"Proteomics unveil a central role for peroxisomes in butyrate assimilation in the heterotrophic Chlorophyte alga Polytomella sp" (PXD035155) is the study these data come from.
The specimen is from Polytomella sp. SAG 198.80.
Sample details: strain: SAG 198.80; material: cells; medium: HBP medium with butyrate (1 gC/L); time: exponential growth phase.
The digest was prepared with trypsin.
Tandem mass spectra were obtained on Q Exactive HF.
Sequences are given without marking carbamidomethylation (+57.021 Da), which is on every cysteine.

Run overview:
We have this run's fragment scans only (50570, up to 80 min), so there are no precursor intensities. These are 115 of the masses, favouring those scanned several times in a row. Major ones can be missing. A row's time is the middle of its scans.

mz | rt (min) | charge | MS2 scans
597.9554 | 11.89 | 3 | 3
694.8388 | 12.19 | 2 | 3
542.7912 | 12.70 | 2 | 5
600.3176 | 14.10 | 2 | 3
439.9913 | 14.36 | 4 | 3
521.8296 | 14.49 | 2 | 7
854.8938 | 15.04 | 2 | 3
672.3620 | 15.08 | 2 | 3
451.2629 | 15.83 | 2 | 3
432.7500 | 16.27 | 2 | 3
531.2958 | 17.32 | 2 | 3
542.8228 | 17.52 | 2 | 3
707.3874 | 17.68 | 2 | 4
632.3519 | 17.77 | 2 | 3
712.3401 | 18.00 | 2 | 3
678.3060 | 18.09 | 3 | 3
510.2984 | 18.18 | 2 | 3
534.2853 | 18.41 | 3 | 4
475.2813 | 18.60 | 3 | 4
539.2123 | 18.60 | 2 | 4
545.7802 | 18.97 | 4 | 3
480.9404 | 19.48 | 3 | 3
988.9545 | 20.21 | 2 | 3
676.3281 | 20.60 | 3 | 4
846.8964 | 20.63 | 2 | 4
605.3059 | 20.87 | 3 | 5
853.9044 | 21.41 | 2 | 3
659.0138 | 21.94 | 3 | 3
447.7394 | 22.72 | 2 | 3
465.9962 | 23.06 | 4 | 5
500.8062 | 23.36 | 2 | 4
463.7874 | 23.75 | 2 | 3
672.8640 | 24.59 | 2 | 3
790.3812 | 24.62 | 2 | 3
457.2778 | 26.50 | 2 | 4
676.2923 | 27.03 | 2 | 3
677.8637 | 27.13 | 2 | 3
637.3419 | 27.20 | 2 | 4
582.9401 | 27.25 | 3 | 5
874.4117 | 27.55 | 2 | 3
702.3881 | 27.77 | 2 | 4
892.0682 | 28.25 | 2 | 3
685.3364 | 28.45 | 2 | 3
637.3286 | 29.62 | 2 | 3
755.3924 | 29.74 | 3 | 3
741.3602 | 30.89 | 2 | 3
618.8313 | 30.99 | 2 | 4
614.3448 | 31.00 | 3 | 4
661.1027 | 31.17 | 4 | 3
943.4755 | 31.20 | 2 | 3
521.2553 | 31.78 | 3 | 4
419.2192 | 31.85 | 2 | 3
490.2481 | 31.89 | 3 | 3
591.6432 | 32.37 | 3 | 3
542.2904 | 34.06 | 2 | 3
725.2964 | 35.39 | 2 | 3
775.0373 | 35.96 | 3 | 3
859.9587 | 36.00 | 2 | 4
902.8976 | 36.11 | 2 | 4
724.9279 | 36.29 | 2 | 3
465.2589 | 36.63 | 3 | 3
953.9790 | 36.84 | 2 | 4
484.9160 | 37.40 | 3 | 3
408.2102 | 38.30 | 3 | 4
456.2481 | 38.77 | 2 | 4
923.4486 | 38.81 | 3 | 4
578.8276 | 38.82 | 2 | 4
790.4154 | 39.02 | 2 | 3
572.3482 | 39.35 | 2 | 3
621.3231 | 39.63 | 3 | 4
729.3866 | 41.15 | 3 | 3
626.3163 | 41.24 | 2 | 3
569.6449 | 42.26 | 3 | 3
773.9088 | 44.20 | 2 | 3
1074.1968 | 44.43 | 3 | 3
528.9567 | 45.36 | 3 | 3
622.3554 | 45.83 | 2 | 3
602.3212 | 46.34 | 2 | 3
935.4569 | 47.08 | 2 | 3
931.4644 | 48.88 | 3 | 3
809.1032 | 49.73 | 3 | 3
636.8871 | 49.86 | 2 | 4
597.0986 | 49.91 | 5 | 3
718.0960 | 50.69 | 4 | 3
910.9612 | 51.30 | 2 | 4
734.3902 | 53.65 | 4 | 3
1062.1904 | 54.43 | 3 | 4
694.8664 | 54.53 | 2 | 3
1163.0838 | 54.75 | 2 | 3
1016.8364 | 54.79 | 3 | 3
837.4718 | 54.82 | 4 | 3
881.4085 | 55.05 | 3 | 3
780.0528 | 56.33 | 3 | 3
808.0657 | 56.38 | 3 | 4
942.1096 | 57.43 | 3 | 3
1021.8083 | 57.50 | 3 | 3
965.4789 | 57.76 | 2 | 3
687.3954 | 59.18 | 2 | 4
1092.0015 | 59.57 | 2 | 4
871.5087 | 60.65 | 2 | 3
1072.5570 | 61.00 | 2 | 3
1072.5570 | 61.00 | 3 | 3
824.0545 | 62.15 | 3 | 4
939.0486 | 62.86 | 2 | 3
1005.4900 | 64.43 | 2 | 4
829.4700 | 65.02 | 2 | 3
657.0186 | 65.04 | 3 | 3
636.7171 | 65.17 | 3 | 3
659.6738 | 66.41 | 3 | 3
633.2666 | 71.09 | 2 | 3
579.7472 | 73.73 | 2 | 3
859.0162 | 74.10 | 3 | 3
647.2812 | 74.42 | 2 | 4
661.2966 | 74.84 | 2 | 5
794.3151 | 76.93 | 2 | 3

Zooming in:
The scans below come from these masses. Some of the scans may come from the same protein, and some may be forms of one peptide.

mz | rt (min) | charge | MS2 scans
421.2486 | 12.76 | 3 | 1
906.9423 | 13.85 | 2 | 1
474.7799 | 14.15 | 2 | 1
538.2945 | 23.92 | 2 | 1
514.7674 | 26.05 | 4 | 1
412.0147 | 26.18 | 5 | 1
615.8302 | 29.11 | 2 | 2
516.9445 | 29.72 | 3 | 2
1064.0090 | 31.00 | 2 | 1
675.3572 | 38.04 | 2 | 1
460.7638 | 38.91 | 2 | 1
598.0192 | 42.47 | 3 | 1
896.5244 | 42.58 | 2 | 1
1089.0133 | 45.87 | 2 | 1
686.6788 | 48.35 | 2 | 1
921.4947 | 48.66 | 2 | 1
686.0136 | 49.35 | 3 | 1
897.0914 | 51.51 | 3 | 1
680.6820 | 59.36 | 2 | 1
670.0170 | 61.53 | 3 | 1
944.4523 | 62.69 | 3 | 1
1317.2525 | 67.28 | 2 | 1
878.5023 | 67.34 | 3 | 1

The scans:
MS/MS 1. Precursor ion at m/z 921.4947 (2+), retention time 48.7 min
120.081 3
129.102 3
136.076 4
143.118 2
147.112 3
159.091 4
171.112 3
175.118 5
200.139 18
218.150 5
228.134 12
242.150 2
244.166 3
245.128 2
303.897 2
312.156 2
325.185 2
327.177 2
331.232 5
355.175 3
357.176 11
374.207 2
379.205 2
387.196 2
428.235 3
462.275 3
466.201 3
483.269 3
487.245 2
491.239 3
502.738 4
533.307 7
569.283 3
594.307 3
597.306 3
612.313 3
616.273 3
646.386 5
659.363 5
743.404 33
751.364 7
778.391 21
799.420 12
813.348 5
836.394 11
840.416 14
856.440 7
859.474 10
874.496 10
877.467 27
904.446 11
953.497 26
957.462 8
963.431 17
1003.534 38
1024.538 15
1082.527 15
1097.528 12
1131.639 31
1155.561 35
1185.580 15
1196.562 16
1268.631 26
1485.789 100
Call: NIEPAWKEEVIAMLAK (99%)
Source protein: assimilatory sulfite reductase (ferredoxin) (PPAR00522_LOCUS3157, A0A7S0UMK6, Polytomella parva)
Labelled peaks: 129.102 y1-H2O, 147.112 y1, 159.091 imm. W, 200.139 a2, 218.150 y2, 228.134 b2, 245.128 int. ML, 331.232 y3, 355.175 int. PAW, 357.176 b3, 462.275 y4, 483.269 int. PAWK, 533.307 y5, 612.313 int. PAWKE, 646.386 y6, 659.363 y11^2, 743.404 y13^2, 799.420 y14-NH3^2, 874.496 y8, 1003.534 y9, 1097.528 b9, 1131.639 y10, 1485.789 y13

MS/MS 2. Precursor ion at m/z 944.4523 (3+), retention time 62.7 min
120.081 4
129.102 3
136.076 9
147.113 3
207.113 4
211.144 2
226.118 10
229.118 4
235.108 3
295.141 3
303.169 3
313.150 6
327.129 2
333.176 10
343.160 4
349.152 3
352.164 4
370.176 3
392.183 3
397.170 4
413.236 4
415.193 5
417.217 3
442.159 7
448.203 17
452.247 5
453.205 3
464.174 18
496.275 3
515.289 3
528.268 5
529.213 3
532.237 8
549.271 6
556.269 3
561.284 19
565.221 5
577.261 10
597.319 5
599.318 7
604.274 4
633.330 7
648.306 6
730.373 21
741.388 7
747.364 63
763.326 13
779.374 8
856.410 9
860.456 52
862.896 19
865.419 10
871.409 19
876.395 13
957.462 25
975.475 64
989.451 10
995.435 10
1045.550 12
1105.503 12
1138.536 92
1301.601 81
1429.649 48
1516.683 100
Call: YANDIADLLTPQSGAYYDIWLDGEK (99%)
Source protein: assimilatory sulfite reductase (ferredoxin) (PPAR00522_LOCUS3157, A0A7S0UMK6, Polytomella parva)
Labelled peaks: 129.102 y1-H2O, 136.076 imm. Y, 147.113 y1, 207.113 a2, 226.118 int. PQ, 229.118 int. DI, 235.108 b2, 295.141 int. PQS-H2O, 313.150 int. PQS, 333.176 y3, 343.160 int. NDI, 349.152 b3, 392.183 int. YDI, 413.236 int. IADL, 415.193 int. DIW, 442.159 int. YYD, 448.203 y4, 464.174 b4, 561.284 y5, 577.261 b5, 604.274 int. PQSGAY, 648.306 b6, 747.364 y6, 763.326 b7, 860.456 y7, 862.896 y15-NH3^2, 871.409 y15^2, 876.395 b8, 957.462 y8-H2O, 975.475 y8, 1138.536 y9, 1301.601 y10, 1429.649 y12, 1516.683 y13

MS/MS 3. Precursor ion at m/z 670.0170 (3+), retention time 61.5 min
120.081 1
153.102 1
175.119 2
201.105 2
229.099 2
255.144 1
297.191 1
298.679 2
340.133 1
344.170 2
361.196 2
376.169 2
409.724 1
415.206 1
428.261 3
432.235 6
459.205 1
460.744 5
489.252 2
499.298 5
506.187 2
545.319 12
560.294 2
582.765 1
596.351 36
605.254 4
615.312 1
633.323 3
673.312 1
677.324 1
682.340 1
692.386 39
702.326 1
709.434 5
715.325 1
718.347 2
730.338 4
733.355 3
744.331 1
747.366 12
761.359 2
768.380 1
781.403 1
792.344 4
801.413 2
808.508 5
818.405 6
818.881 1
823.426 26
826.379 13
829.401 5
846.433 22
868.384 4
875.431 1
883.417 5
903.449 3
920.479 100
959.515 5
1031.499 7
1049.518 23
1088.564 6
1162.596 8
Call: LKDFENVLEPMFLAWR (99%)
Source protein: assimilatory sulfite reductase (ferredoxin) (PPAR00522_LOCUS3157, A0A7S0UMK6, Polytomella parva)
Labelled peaks: 120.081 imm. F, 175.119 y1, 201.105 int. PM-CO, 229.099 int. PM, 344.170 y2-NH3, 361.196 y2, 376.169 int. PMF, 415.206 y3-NH3, 432.235 y3, 460.744 y7^2, 489.252 int. PMFL, 506.187 int. DFEN, 545.319 y4, 615.312 b5-H2O, 633.323 b5, 692.386 y5, 730.338 b6-NH3, 747.366 b6, 823.426 y6, 829.401 b7-NH3, 846.433 b7, 903.449 y7-NH3, 920.479 y7, 959.515 b8, 1049.518 y8, 1088.564 b9, 1162.596 y9

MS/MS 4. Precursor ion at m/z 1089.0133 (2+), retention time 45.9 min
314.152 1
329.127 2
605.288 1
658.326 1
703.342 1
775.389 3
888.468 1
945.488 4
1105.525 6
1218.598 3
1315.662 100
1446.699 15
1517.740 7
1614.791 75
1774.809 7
Call: LSMACPAMPLCGLAVTEAER (99%)
Source protein: assimilatory sulfite reductase (ferredoxin) (PPAR00522_LOCUS3157, A0A7S0UMK6, Polytomella parva)
Labelled peaks: 314.152 b3-H2O, 329.127 int. ACP, 605.288 y5, 658.326 y12^2, 775.389 y7, 888.468 y8, 945.488 y9, 1105.525 y10, 1218.598 y11, 1315.662 y12, 1446.699 y13, 1517.740 y14, 1614.791 y15, 1774.809 y16

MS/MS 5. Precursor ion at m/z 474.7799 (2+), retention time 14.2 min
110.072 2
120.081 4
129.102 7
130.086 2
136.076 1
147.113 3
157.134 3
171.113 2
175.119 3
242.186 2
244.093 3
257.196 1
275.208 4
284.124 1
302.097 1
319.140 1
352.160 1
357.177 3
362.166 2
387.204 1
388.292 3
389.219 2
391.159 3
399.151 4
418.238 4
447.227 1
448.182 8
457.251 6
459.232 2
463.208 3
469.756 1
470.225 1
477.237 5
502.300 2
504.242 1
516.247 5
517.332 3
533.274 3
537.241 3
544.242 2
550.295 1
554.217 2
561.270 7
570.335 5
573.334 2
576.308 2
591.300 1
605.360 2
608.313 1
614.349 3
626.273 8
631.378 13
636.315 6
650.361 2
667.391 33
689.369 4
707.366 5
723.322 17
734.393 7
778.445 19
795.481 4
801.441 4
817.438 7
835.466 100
Call: IGFNELKK (99%)
Source protein: assimilatory sulfite reductase (ferredoxin) (PPAR00522_LOCUS3157, A0A7S0UMK6, Polytomella parva)
Labelled peaks: 120.081 imm. F, 129.102 y1-H2O, 130.086 y1-NH3, 147.113 y1, 171.113 b2, 242.186 int. LK, 244.093 int. NE, 257.196 y2-H2O, 275.208 y2, 319.140 int. GFN, 357.177 int. NEL, 388.292 y3, 391.159 int. FNE, 418.238 y7^2, 448.182 int. GFNE, 504.242 int. FNEL, 517.332 y4, 533.274 a5, 544.242 b5-NH3, 561.270 b5, 614.349 y5-NH3, 631.378 y5, 778.445 y6, 835.466 y7

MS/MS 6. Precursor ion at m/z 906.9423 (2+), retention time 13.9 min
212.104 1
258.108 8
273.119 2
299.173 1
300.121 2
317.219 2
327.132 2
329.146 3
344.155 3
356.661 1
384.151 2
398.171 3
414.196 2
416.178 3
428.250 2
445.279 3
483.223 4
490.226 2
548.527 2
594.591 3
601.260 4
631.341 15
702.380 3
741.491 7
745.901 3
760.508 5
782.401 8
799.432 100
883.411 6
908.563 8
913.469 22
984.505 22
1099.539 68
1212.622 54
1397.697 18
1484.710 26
Call: AADASGQIDANPAGEQGLK (99%)
Source protein: Uncharacterized protein (PPAR00522_LOCUS756, A0A7S0UQN2, Polytomella parva)
Labelled peaks: 212.104 int. NP, 258.108 b3, 273.119 int. SGQ, 299.173 int. GQI, 317.219 y3, 329.146 b4, 344.155 int. ASGQ, 398.171 b5-H2O, 414.196 int. GQID, 416.178 b5, 428.250 y4-NH3, 445.279 y4, 483.223 int. PAGEQ, 601.260 b7, 631.341 y6, 702.380 y7, 782.401 y8-NH3, 799.432 y8, 913.469 y9, 984.505 y10, 1099.539 y11, 1212.622 y12, 1397.697 y14

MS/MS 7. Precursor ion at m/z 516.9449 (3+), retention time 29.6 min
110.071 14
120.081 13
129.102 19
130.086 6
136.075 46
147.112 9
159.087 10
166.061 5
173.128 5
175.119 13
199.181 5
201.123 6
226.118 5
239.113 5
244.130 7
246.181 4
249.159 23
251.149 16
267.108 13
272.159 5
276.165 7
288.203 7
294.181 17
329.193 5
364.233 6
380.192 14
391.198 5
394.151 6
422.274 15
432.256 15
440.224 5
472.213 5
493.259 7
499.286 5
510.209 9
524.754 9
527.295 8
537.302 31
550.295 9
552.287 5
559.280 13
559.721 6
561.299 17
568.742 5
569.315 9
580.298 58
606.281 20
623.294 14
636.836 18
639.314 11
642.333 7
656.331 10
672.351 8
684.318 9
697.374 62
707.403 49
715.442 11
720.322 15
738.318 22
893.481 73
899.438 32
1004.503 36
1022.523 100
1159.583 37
Call: YLIHEWGIDKFK (99%)
Source protein: assimilatory sulfite reductase (ferredoxin) (PPAR00522_LOCUS3157, A0A7S0UMK6, Polytomella parva)
Labelled peaks: 110.071 imm. H, 120.081 imm. F, 129.102 y1-H2O, 130.086 y1-NH3, 136.075 imm. Y, 147.112 y1, 239.113 int. HE-CO, 244.130 int. DK, 249.159 a2, 251.149 int. IH, 267.108 int. HE, 294.181 y2, 364.233 int. LIH, 380.192 int. IHE, 391.198 int. DKF, 422.274 y3, 472.213 int. WGID, 510.209 int. HEWG, 527.295 b4, 537.302 y4, 580.298 y9^2, 636.836 y10^2, 656.331 b5, 707.403 y6, 893.481 y7, 899.438 b7, 1004.503 y8-H2O, 1022.523 y8, 1159.583 y9

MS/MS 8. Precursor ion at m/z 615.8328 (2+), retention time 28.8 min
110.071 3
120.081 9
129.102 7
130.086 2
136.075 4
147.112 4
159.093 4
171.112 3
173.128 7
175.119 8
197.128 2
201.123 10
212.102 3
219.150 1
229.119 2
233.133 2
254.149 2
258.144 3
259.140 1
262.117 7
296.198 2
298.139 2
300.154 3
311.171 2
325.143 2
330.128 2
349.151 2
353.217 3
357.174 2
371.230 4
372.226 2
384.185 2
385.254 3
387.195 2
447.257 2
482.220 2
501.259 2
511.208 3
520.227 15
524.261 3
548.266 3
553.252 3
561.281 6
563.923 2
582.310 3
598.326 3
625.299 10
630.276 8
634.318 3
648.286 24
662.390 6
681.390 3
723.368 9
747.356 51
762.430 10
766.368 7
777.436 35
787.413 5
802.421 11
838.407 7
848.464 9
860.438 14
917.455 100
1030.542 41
Call: SIIGLVQGGACR (98%)
Source protein: Uncharacterized protein (PPAR00522_LOCUS756, A0A7S0UQN2, Polytomella parva)
Labelled peaks: 171.112 int. IG, 173.128 a2, 175.119 y1, 201.123 b2, 296.198 b3-H2O, 353.217 b4-H2O, 371.230 b4, 520.227 y5, 648.286 y6, 747.356 y7, 860.438 y8, 917.455 y9, 1030.542 y10

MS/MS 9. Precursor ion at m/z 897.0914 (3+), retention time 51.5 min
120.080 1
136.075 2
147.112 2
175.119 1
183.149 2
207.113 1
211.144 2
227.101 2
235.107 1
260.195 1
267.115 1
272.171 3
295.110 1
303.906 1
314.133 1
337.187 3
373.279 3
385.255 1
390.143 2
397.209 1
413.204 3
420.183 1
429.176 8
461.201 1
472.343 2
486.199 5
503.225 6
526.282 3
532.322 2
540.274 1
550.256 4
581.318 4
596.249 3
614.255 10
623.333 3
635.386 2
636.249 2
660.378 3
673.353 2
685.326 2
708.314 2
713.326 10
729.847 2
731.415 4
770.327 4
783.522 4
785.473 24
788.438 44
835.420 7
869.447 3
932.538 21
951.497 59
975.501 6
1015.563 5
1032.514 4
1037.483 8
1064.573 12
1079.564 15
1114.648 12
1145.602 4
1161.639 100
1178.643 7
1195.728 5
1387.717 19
Call: AYNGFGTNFENSPEPLYGAQFLPR (99%)
Source protein: assimilatory sulfite reductase (ferredoxin) (PPAR00522_LOCUS3157, A0A7S0UMK6, Polytomella parva)
Labelled peaks: 120.080 imm. F, 136.075 imm. Y, 175.119 y1, 183.149 int. PL-CO, 207.113 a2, 211.144 int. PL, 227.101 int. PE, 235.107 b2, 272.171 y2, 314.133 int. SPE, 385.255 y3, 420.183 int. FGTN, 532.322 y4, 581.318 y10^2, 660.378 y5, 731.415 y6, 788.438 y7, 951.497 y8, 1064.573 y9, 1161.639 y10, 1387.717 y12

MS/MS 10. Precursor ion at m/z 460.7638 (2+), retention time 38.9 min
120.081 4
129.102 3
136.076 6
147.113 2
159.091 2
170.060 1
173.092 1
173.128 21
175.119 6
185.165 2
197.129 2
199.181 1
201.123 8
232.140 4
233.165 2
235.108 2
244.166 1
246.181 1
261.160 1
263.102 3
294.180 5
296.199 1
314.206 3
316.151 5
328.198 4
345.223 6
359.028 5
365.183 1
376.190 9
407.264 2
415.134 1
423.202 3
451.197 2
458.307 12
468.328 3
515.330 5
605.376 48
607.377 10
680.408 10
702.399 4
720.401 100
Call: SLDFILGR (99%)
Source protein: Diphthine--ammonia ligase (PPAR00522_LOCUS6450, A0A7S0YD75, Polytomella parva)
Labelled peaks: 120.081 imm. F, 173.128 a2, 175.119 y1, 201.123 b2, 232.140 y2, 233.165 int. FI-CO, 235.108 int. DF-CO, 261.160 int. FI, 263.102 int. DF, 316.151 b3, 328.198 y3-NH3, 345.223 y3, 458.307 y4, 605.376 y5, 702.399 y6-H2O, 720.401 y6

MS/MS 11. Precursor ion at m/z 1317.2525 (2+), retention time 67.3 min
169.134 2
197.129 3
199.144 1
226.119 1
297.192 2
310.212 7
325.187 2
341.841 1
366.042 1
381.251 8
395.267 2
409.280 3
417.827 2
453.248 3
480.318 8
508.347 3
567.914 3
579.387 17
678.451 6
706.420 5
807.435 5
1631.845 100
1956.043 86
Call: VVVPVLAPGAVPAAAAAAATEILFTDAK (60%); or other (40%)
Source protein: Uncharacterized protein (PPAR00522_LOCUS10705, A0A7S0YJX5, Polytomella parva), if the peptide is right
Labelled peaks: 169.134 int. VP-CO, 197.129 int. VP, 199.144 b2, 226.119 int. APG, 310.212 int. PVL, 325.187 int. PGAV, 381.251 int. PVLA, 395.267 b4, 409.280 int. VPVL, 453.248 int. PAAAAA, 678.451 b7, 807.435 y17-H2O^2, 1631.845 y17, 1956.043 y21

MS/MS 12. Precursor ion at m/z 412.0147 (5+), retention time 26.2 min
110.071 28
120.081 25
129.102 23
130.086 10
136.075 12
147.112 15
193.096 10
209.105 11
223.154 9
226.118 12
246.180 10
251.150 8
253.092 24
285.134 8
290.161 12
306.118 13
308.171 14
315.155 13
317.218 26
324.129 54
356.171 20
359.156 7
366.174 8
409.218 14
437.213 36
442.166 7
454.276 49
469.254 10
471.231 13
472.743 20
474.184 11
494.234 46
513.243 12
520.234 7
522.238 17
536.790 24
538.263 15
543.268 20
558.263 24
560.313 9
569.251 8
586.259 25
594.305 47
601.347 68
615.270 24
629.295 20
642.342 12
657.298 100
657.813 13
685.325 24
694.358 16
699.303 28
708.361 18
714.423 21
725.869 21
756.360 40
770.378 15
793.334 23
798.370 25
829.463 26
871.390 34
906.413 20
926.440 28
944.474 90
Call: LADHIGYVDKDDIFHAVK (99%)
Source protein: assimilatory sulfite reductase (ferredoxin) (PPAR00522_LOCUS3157, A0A7S0UMK6, Polytomella parva)
Labelled peaks: 110.071 imm. H, 120.081 imm. F, 129.102 y1-H2O, 130.086 y1-NH3, 136.075 imm. Y, 147.112 y1, 246.180 y2, 308.171 int. HIG, 317.218 y3, 324.129 int. ADH, 356.171 int. FHA, 359.156 int. DKD, 366.174 int. DHI, 409.218 a4, 437.213 b4, 454.276 y4, 469.254 int. IFHA, 471.231 int. HIGY, 472.743 y8^2, 474.184 int. DKDD, 513.243 int. DIFH, 536.790 y9^2, 594.305 y10^2, 601.347 y5, 714.423 y6, 770.378 b7, 829.463 y7, 944.474 y8

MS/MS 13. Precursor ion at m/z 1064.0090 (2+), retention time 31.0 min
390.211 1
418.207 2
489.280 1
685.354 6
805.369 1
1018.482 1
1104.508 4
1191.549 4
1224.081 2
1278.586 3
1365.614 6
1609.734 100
Call: GGFVGVPFSSSSSSSAPSPSAAR selected as M+1 (90%)
Source protein: Uncharacterized protein (PPAR00522_LOCUS10705, A0A7S0YJX5, Polytomella parva)
Labelled peaks: 390.211 a5, 418.207 b5, 685.354 y7, 805.369 y17^2, 1104.508 y12, 1191.549 y13, 1278.586 y14, 1365.614 y15, 1609.734 y17

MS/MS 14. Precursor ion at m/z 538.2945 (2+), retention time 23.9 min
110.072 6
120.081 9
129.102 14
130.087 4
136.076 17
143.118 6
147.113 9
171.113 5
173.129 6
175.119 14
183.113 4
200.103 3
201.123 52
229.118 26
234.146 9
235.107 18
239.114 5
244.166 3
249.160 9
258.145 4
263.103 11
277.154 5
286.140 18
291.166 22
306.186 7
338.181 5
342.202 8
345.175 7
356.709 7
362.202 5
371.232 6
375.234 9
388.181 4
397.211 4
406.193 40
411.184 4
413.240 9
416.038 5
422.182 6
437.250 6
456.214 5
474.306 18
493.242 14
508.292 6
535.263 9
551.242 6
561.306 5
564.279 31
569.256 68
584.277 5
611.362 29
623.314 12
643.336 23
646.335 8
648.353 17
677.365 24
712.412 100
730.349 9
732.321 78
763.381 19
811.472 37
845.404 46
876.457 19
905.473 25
Call: VADLLAMQSK (99%)
Source protein: Uncharacterized protein (PPAR00522_LOCUS20967, A0A7S0YS80, Polytomella parva)
Labelled peaks: 129.102 y1-H2O, 130.087 y1-NH3, 143.118 a2, 147.113 y1, 171.113 b2, 234.146 y2, 258.145 a3, 286.140 b3, 345.175 y3-NH3, 362.202 y3, 493.242 y4, 564.279 y5, 677.365 y6, 905.473 y8
Probably co-isolated: DFVTHVLSR (2+), giving 175.119 y1, 263.103 b2, 375.234 y3, 474.306 y4, 611.362 y5, 712.412 y6

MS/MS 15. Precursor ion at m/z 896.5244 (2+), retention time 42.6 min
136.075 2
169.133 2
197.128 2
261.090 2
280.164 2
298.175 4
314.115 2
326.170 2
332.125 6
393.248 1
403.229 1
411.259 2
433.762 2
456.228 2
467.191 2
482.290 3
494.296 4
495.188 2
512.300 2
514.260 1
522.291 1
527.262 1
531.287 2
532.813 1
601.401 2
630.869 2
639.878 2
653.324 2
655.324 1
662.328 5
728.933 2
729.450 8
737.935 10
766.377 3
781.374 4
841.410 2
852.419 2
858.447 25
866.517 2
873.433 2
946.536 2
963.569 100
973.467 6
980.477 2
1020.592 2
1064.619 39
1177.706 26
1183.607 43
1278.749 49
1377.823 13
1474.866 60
Call: FGIPVTLTPHQSIILR (99%)
Source protein: assimilatory sulfite reductase (ferredoxin) (PPAR00522_LOCUS3157, A0A7S0UMK6, Polytomella parva)
Labelled peaks: 169.133 int. PV-CO, 197.128 int. PV, 280.164 int. PVT-H2O, 298.175 int. PVT, 411.259 int. IPVT, 482.290 y8^2, 532.813 y9^2, 601.401 y5, 630.869 y11-H2O^2, 639.878 y11^2, 728.933 y13-H2O^2, 737.935 y13^2, 866.517 y7, 946.536 y8-NH3, 963.569 y8, 1064.619 y9, 1177.706 y10, 1278.749 y11, 1377.823 y12, 1474.866 y13
Probably co-isolated: EMAYIPLDPVMQAQGK (2+), giving 261.090 b2, 332.125 b3, 403.229 y4, 495.188 b4, 531.287 y5, 662.328 y6, 858.447 y8, 1183.607 y11

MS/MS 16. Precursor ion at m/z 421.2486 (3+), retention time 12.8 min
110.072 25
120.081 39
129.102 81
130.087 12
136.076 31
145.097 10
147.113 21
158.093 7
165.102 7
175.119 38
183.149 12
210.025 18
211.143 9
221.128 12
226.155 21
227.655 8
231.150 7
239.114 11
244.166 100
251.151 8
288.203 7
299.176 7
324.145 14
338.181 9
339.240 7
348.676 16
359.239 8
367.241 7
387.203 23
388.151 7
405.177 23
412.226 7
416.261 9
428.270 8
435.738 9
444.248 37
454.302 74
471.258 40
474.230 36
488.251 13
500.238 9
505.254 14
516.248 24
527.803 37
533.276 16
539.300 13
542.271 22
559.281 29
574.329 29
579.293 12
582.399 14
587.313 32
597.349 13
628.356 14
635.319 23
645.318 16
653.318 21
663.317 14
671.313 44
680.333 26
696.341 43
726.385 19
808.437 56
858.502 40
Call: KFQEFKPLPK (99%)
Source protein: assimilatory sulfite reductase (ferredoxin) (PPAR00522_LOCUS3157, A0A7S0UMK6, Polytomella parva)
Labelled peaks: 120.081 imm. F, 129.102 y1-H2O, 130.087 y1-NH3, 147.113 y1, 226.155 y2-H2O, 227.655 y4^2, 244.166 y2, 339.240 y3-H2O, 387.203 b3-NH3, 405.177 int. FQE, 454.302 y4, 516.248 b4-NH3, 533.276 b4, 582.399 y5, 663.317 b5-NH3, 808.437 b6, 858.502 y7

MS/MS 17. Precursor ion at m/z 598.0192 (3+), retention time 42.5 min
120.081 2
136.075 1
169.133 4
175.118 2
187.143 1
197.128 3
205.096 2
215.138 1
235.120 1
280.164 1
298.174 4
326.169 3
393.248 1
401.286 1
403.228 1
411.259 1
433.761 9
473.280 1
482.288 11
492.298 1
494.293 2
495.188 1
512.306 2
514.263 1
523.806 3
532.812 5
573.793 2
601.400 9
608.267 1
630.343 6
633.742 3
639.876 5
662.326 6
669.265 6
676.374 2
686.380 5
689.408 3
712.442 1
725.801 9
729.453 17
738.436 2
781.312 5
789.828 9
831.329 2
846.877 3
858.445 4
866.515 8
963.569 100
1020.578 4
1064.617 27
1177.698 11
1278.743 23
Same neutral mass as scan 15, at another charge and at about the same time. The peaks in common include scan 15's y7, y8, y8^2, y9, y9^2, y10, y11 and y11^2.
Call: FGIPVTLTPHQSIILR (99%)
Source protein: assimilatory sulfite reductase (ferredoxin) (PPAR00522_LOCUS3157, A0A7S0UMK6, Polytomella parva)
Labelled peaks: 120.081 imm. F, 169.133 int. PV-CO, 175.118 y1, 187.143 int. TL-CO, 197.128 int. PV, 205.096 b2, 215.138 int. TL, 235.120 int. PH, 280.164 int. PVT-H2O, 298.174 int. PVT, 401.286 y3, 411.259 int. IPVT, 433.761 y7^2, 473.280 y8-H2O^2, 482.288 y8^2, 512.306 int. PVTLT, 523.806 y9-H2O^2, 532.812 y9^2, 601.400 y5, 639.876 y11^2, 676.374 int. PHQSII, 689.408 y12^2, 729.453 y6, 866.515 y7, 963.569 y8, 1064.617 y9, 1177.698 y10, 1278.743 y11
Probably co-isolated: EMAYIPLDPVMQAQGK (3+), giving 403.228 y4, 495.188 b4, 662.326 y6, 858.445 y8

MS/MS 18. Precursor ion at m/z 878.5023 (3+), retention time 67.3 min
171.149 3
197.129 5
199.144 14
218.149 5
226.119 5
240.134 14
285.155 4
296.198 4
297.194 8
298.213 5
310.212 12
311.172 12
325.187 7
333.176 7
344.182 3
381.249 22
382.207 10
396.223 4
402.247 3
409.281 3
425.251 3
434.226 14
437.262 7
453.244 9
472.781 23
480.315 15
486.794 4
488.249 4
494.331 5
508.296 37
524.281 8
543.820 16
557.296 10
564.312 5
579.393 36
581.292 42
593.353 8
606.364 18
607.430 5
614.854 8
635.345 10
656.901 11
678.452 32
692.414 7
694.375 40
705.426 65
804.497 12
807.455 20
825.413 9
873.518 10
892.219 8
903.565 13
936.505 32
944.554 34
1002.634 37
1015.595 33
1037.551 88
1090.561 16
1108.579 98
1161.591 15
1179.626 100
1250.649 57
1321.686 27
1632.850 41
Call: VVVPVLAPGAVPAAAAAAATEILFTDAK (99%)
Source protein: Uncharacterized protein (PPAR00522_LOCUS10705, A0A7S0YJX5, Polytomella parva)
Labelled peaks: 171.149 a2, 197.129 int. VP, 199.144 b2, 218.149 y2, 226.119 int. APG, 240.134 int. PAA, 285.155 int. AAAA, 296.198 int. VVP, 298.213 b3, 310.212 int. PVL, 311.172 int. PAAA, 325.187 int. PGAV, 333.176 y3, 344.182 int. TEI, 381.249 int. PVLA, 382.207 int. PAAAA, 409.281 int. VPVL, 434.226 y4, 453.244 int. PAAAAA, 494.331 b5, 581.292 y5, 678.452 b7, 694.375 y6, 807.455 y7, 903.565 b10, 936.505 y8, 1002.634 b11, 1037.551 y9, 1090.561 y10-H2O, 1108.579 y10, 1179.626 y11, 1250.649 y12, 1321.686 y13

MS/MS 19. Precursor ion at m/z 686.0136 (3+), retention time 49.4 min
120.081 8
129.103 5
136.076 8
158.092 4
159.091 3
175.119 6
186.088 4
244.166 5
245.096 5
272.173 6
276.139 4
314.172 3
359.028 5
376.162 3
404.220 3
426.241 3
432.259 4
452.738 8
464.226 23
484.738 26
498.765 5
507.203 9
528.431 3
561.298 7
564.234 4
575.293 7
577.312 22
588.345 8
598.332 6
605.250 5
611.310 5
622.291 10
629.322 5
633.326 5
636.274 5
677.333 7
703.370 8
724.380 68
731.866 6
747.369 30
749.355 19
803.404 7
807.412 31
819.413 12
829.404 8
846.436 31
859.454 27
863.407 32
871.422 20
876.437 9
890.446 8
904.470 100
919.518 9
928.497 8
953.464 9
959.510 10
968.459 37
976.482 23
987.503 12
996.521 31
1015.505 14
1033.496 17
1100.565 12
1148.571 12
Against scan 3, this peptide measures about 47.99 Da heavier. Shared peaks include that scan's b5, b6, b7 and y1. Shifted by that mass, divided by the ion's charge: scan 3's y6 to 871.422, y7 to 968.459, y7^2 to 484.738.
Call: LKDFENVLEPM[Oxidation]FLAW[Dioxidation]R (90%)
Source protein: assimilatory sulfite reductase (ferredoxin) (PPAR00522_LOCUS3157, A0A7S0UMK6, Polytomella parva)
Labelled peaks: 120.081 imm. F, 158.092 y1-NH3, 159.091 imm. W, 175.119 y1, 376.162 y2-NH3, 452.738 y7-CH4SO^2, 464.226 y3, 484.738 y7^2, 577.312 y4, 633.326 b5, 724.380 y5, 747.369 b6, 807.412 y6-CH4SO, 829.404 b7-NH3, 846.436 b7, 871.422 y6, 904.470 y7-CH4SO, 968.459 y7

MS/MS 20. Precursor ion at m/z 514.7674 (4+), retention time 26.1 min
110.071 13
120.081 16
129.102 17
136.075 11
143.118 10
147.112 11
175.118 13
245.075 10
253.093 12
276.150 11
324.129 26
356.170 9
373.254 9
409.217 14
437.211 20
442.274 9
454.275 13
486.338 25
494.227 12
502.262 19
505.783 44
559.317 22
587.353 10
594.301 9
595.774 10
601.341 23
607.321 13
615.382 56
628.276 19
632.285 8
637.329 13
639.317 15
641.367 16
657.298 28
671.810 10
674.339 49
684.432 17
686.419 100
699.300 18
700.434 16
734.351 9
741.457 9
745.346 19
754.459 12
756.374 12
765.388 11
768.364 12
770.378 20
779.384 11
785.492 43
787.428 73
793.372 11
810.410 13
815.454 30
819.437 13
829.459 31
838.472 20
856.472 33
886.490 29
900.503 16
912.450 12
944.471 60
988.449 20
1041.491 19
The same neutral mass as scan 12, at another charge and at about the same time. Shared peaks include that scan's b4, b7, y1, y4, y5, y7, y8 and y10^2.
Call: LADHIGYVDKDDIFHAVK (99%)
Source protein: assimilatory sulfite reductase (ferredoxin) (PPAR00522_LOCUS3157, A0A7S0UMK6, Polytomella parva)
Labelled peaks: 110.071 imm. H, 120.081 imm. F, 129.102 y1-H2O, 136.075 imm. Y, 147.112 y1, 324.129 int. ADH, 356.170 int. FHA, 409.217 a4, 437.211 b4, 454.275 y4, 594.301 y10^2, 601.341 y5, 607.321 b6, 637.329 b17^3, 671.810 b12^2, 770.378 b7, 793.372 b14-NH3^2, 810.410 y14^2, 829.459 y7, 944.471 y8

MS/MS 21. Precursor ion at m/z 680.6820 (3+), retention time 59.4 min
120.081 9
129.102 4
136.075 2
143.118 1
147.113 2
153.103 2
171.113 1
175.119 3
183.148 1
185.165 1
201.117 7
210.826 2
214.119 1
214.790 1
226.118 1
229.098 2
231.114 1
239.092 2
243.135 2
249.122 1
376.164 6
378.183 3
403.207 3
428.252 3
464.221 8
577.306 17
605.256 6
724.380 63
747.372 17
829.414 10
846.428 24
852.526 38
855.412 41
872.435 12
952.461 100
Compared with scan 19, this peptide measures about 15.99 Da lighter. Recurring here: that scan's b6, b7, y1, y3, y4 and y5. Moved by the same mass: that scan's y6 to 855.412, y7 to 952.461.
Call: LKDFENVLEPMFLAW[Dioxidation]R (90%)
Source protein: assimilatory sulfite reductase (ferredoxin) (PPAR00522_LOCUS3157, A0A7S0UMK6, Polytomella parva)
Labelled peaks: 120.081 imm. F, 175.119 y1, 214.119 int. NV, 229.098 int. PM, 376.164 y2-NH3, 464.221 y3, 577.306 y4, 724.380 y5, 747.372 b6, 829.414 b7-NH3, 846.428 b7, 855.412 y6, 952.461 y7

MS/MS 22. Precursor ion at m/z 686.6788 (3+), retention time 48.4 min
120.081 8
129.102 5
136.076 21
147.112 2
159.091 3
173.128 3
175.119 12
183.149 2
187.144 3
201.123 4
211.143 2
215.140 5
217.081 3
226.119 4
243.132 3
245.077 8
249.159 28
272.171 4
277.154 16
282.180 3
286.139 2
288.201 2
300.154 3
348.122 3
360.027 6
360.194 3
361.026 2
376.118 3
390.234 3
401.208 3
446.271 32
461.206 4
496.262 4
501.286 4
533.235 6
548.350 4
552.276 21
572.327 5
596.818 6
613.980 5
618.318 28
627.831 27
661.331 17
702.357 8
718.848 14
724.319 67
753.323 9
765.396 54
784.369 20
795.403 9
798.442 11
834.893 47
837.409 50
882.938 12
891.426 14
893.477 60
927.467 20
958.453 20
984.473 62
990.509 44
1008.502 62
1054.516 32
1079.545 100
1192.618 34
Call: LYLTMDELADKFGN[Deamidated]GTLR (98%)
Source protein: assimilatory sulfite reductase (ferredoxin) (PPAR00522_LOCUS3157, A0A7S0UMK6, Polytomella parva)
Labelled peaks: 120.081 imm. F, 136.076 imm. Y, 175.119 y1, 187.144 int. LT-CO, 215.140 int. LT, 217.081 int. DE-CO, 243.132 int. EL, 245.077 int. DE, 249.159 a2, 277.154 b2, 288.201 y2, 300.154 int. LAD, 348.122 int. TMD, 390.234 b3, 446.271 y4, 461.206 int. LTMD, 596.818 y11^2, 618.318 y6, 661.331 y12^2, 718.848 y13^2, 765.396 y7, 784.369 y14^2, 834.893 y15^2, 882.938 y16-NH3^2, 891.426 y16^2, 893.477 y8, 990.509 y9-H2O, 1008.502 y9, 1079.545 y10, 1192.618 y11

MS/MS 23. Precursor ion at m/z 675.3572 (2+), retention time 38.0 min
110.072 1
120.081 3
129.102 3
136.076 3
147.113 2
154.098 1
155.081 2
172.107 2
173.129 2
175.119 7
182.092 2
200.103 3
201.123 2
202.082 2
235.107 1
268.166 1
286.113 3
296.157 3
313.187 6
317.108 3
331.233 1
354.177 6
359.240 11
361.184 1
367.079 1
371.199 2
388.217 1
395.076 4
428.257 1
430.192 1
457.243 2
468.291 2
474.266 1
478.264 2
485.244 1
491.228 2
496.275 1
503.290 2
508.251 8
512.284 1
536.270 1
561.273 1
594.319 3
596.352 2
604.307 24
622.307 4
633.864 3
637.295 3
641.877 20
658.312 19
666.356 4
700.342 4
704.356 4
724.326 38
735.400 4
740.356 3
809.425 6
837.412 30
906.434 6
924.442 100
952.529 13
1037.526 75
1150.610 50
Call: QALLSISEFGER (99%)
Source protein: Uncharacterized protein (PPAR00522_LOCUS10705, A0A7S0YJX5, Polytomella parva)
Labelled peaks: 120.081 imm. F, 172.107 a2, 173.129 int. LS-CO, 175.119 y1, 182.092 b2-H2O, 200.103 b2, 201.123 int. LS, 296.157 b3-NH3, 313.187 b3, 361.184 y3, 491.228 y4-NH3, 496.275 b5-NH3, 508.251 y4, 637.295 y5, 666.356 parent-H2O^2, 724.326 y6, 837.412 y7, 906.434 y8-H2O, 924.442 y8, 1037.526 y9, 1150.610 y10

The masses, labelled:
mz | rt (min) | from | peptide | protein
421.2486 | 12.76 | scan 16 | KFQEFKPLPK | assimilatory sulfite reductase (ferredoxin) (A0A7S0UMK6)
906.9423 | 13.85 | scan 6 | AADASGQIDANPAGEQGLK | Uncharacterized protein (A0A7S0UQN2)
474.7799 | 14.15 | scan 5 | IGFNELKK | assimilatory sulfite reductase (ferredoxin) (A0A7S0UMK6)
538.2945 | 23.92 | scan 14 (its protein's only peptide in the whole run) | VADLLAMQSK | Uncharacterized protein (A0A7S0YS80) (rests on one peptide)
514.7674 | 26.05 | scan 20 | LADHIGYVDKDDIFHAVK | assimilatory sulfite reductase (ferredoxin) (A0A7S0UMK6)
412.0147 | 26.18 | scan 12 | LADHIGYVDKDDIFHAVK | assimilatory sulfite reductase (ferredoxin) (A0A7S0UMK6)
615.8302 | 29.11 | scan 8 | SIIGLVQGGACR | Uncharacterized protein (A0A7S0UQN2)
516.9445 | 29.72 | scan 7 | YLIHEWGIDKFK | assimilatory sulfite reductase (ferredoxin) (A0A7S0UMK6)
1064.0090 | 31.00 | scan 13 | GGFVGVPFSSSSSSSAPSPSAAR selected as M+1 | Uncharacterized protein (A0A7S0YJX5)
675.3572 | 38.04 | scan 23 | QALLSISEFGER | Uncharacterized protein (A0A7S0YJX5)
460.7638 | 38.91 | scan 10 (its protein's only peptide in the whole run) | SLDFILGR | Diphthine--ammonia ligase (A0A7S0YD75) (rests on one peptide)
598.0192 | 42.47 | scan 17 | FGIPVTLTPHQSIILR | assimilatory sulfite reductase (ferredoxin) (A0A7S0UMK6)
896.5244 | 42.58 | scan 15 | FGIPVTLTPHQSIILR | assimilatory sulfite reductase (ferredoxin) (A0A7S0UMK6)
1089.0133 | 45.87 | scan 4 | LSMACPAMPLCGLAVTEAER | assimilatory sulfite reductase (ferredoxin) (A0A7S0UMK6)
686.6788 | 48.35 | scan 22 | LYLTMDELADKFGN[Deamidated]GTLR | assimilatory sulfite reductase (ferredoxin) (A0A7S0UMK6)
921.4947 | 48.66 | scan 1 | NIEPAWKEEVIAMLAK | assimilatory sulfite reductase (ferredoxin) (A0A7S0UMK6)
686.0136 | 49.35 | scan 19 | LKDFENVLEPM[Oxidation]FLAW[Dioxidation]R | assimilatory sulfite reductase (ferredoxin) (A0A7S0UMK6)
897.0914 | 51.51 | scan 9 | AYNGFGTNFENSPEPLYGAQFLPR | assimilatory sulfite reductase (ferredoxin) (A0A7S0UMK6)
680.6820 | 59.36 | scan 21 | LKDFENVLEPMFLAW[Dioxidation]R | assimilatory sulfite reductase (ferredoxin) (A0A7S0UMK6)
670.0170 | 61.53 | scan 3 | LKDFENVLEPMFLAWR | assimilatory sulfite reductase (ferredoxin) (A0A7S0UMK6)
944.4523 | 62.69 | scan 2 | YANDIADLLTPQSGAYYDIWLDGEK | assimilatory sulfite reductase (ferredoxin) (A0A7S0UMK6)
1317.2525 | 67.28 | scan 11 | VVVPVLAPGAVPAAAAAAATEILFTDAK (uncertain) | Uncharacterized protein (A0A7S0YJX5), if the peptide is right
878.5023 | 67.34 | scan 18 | VVVPVLAPGAVPAAAAAAATEILFTDAK | Uncharacterized protein (A0A7S0YJX5)

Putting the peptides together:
- Scans 1, 2, 3, 4, 5, 7, 9, 12, 15, 16, 17, 19, 20, 21 and 22: 11 peptides of assimilatory sulfite reductase (ferredoxin) (PPAR00522_LOCUS3157, A0A7S0UMK6, Polytomella parva). These scans cover residues 128-145, 206-230, 246-269, 326-343, 365-376, 386-395, 438-469, 484-503, 578-593 and 609-616 of its 642 residues.
- Scans 6 and 8: 2 peptides of Uncharacterized protein (PPAR00522_LOCUS756, A0A7S0UQN2, Polytomella parva). These scans cover residues 3-14 and 303-321 of its 325 residues.
- Scans 13, 18 and 23: 3 peptides of Uncharacterized protein (PPAR00522_LOCUS10705, A0A7S0YJX5, Polytomella parva). These scans cover residues 176-203, 576-598 and 732-743 of its 794 residues. Scan 11 may belong here too.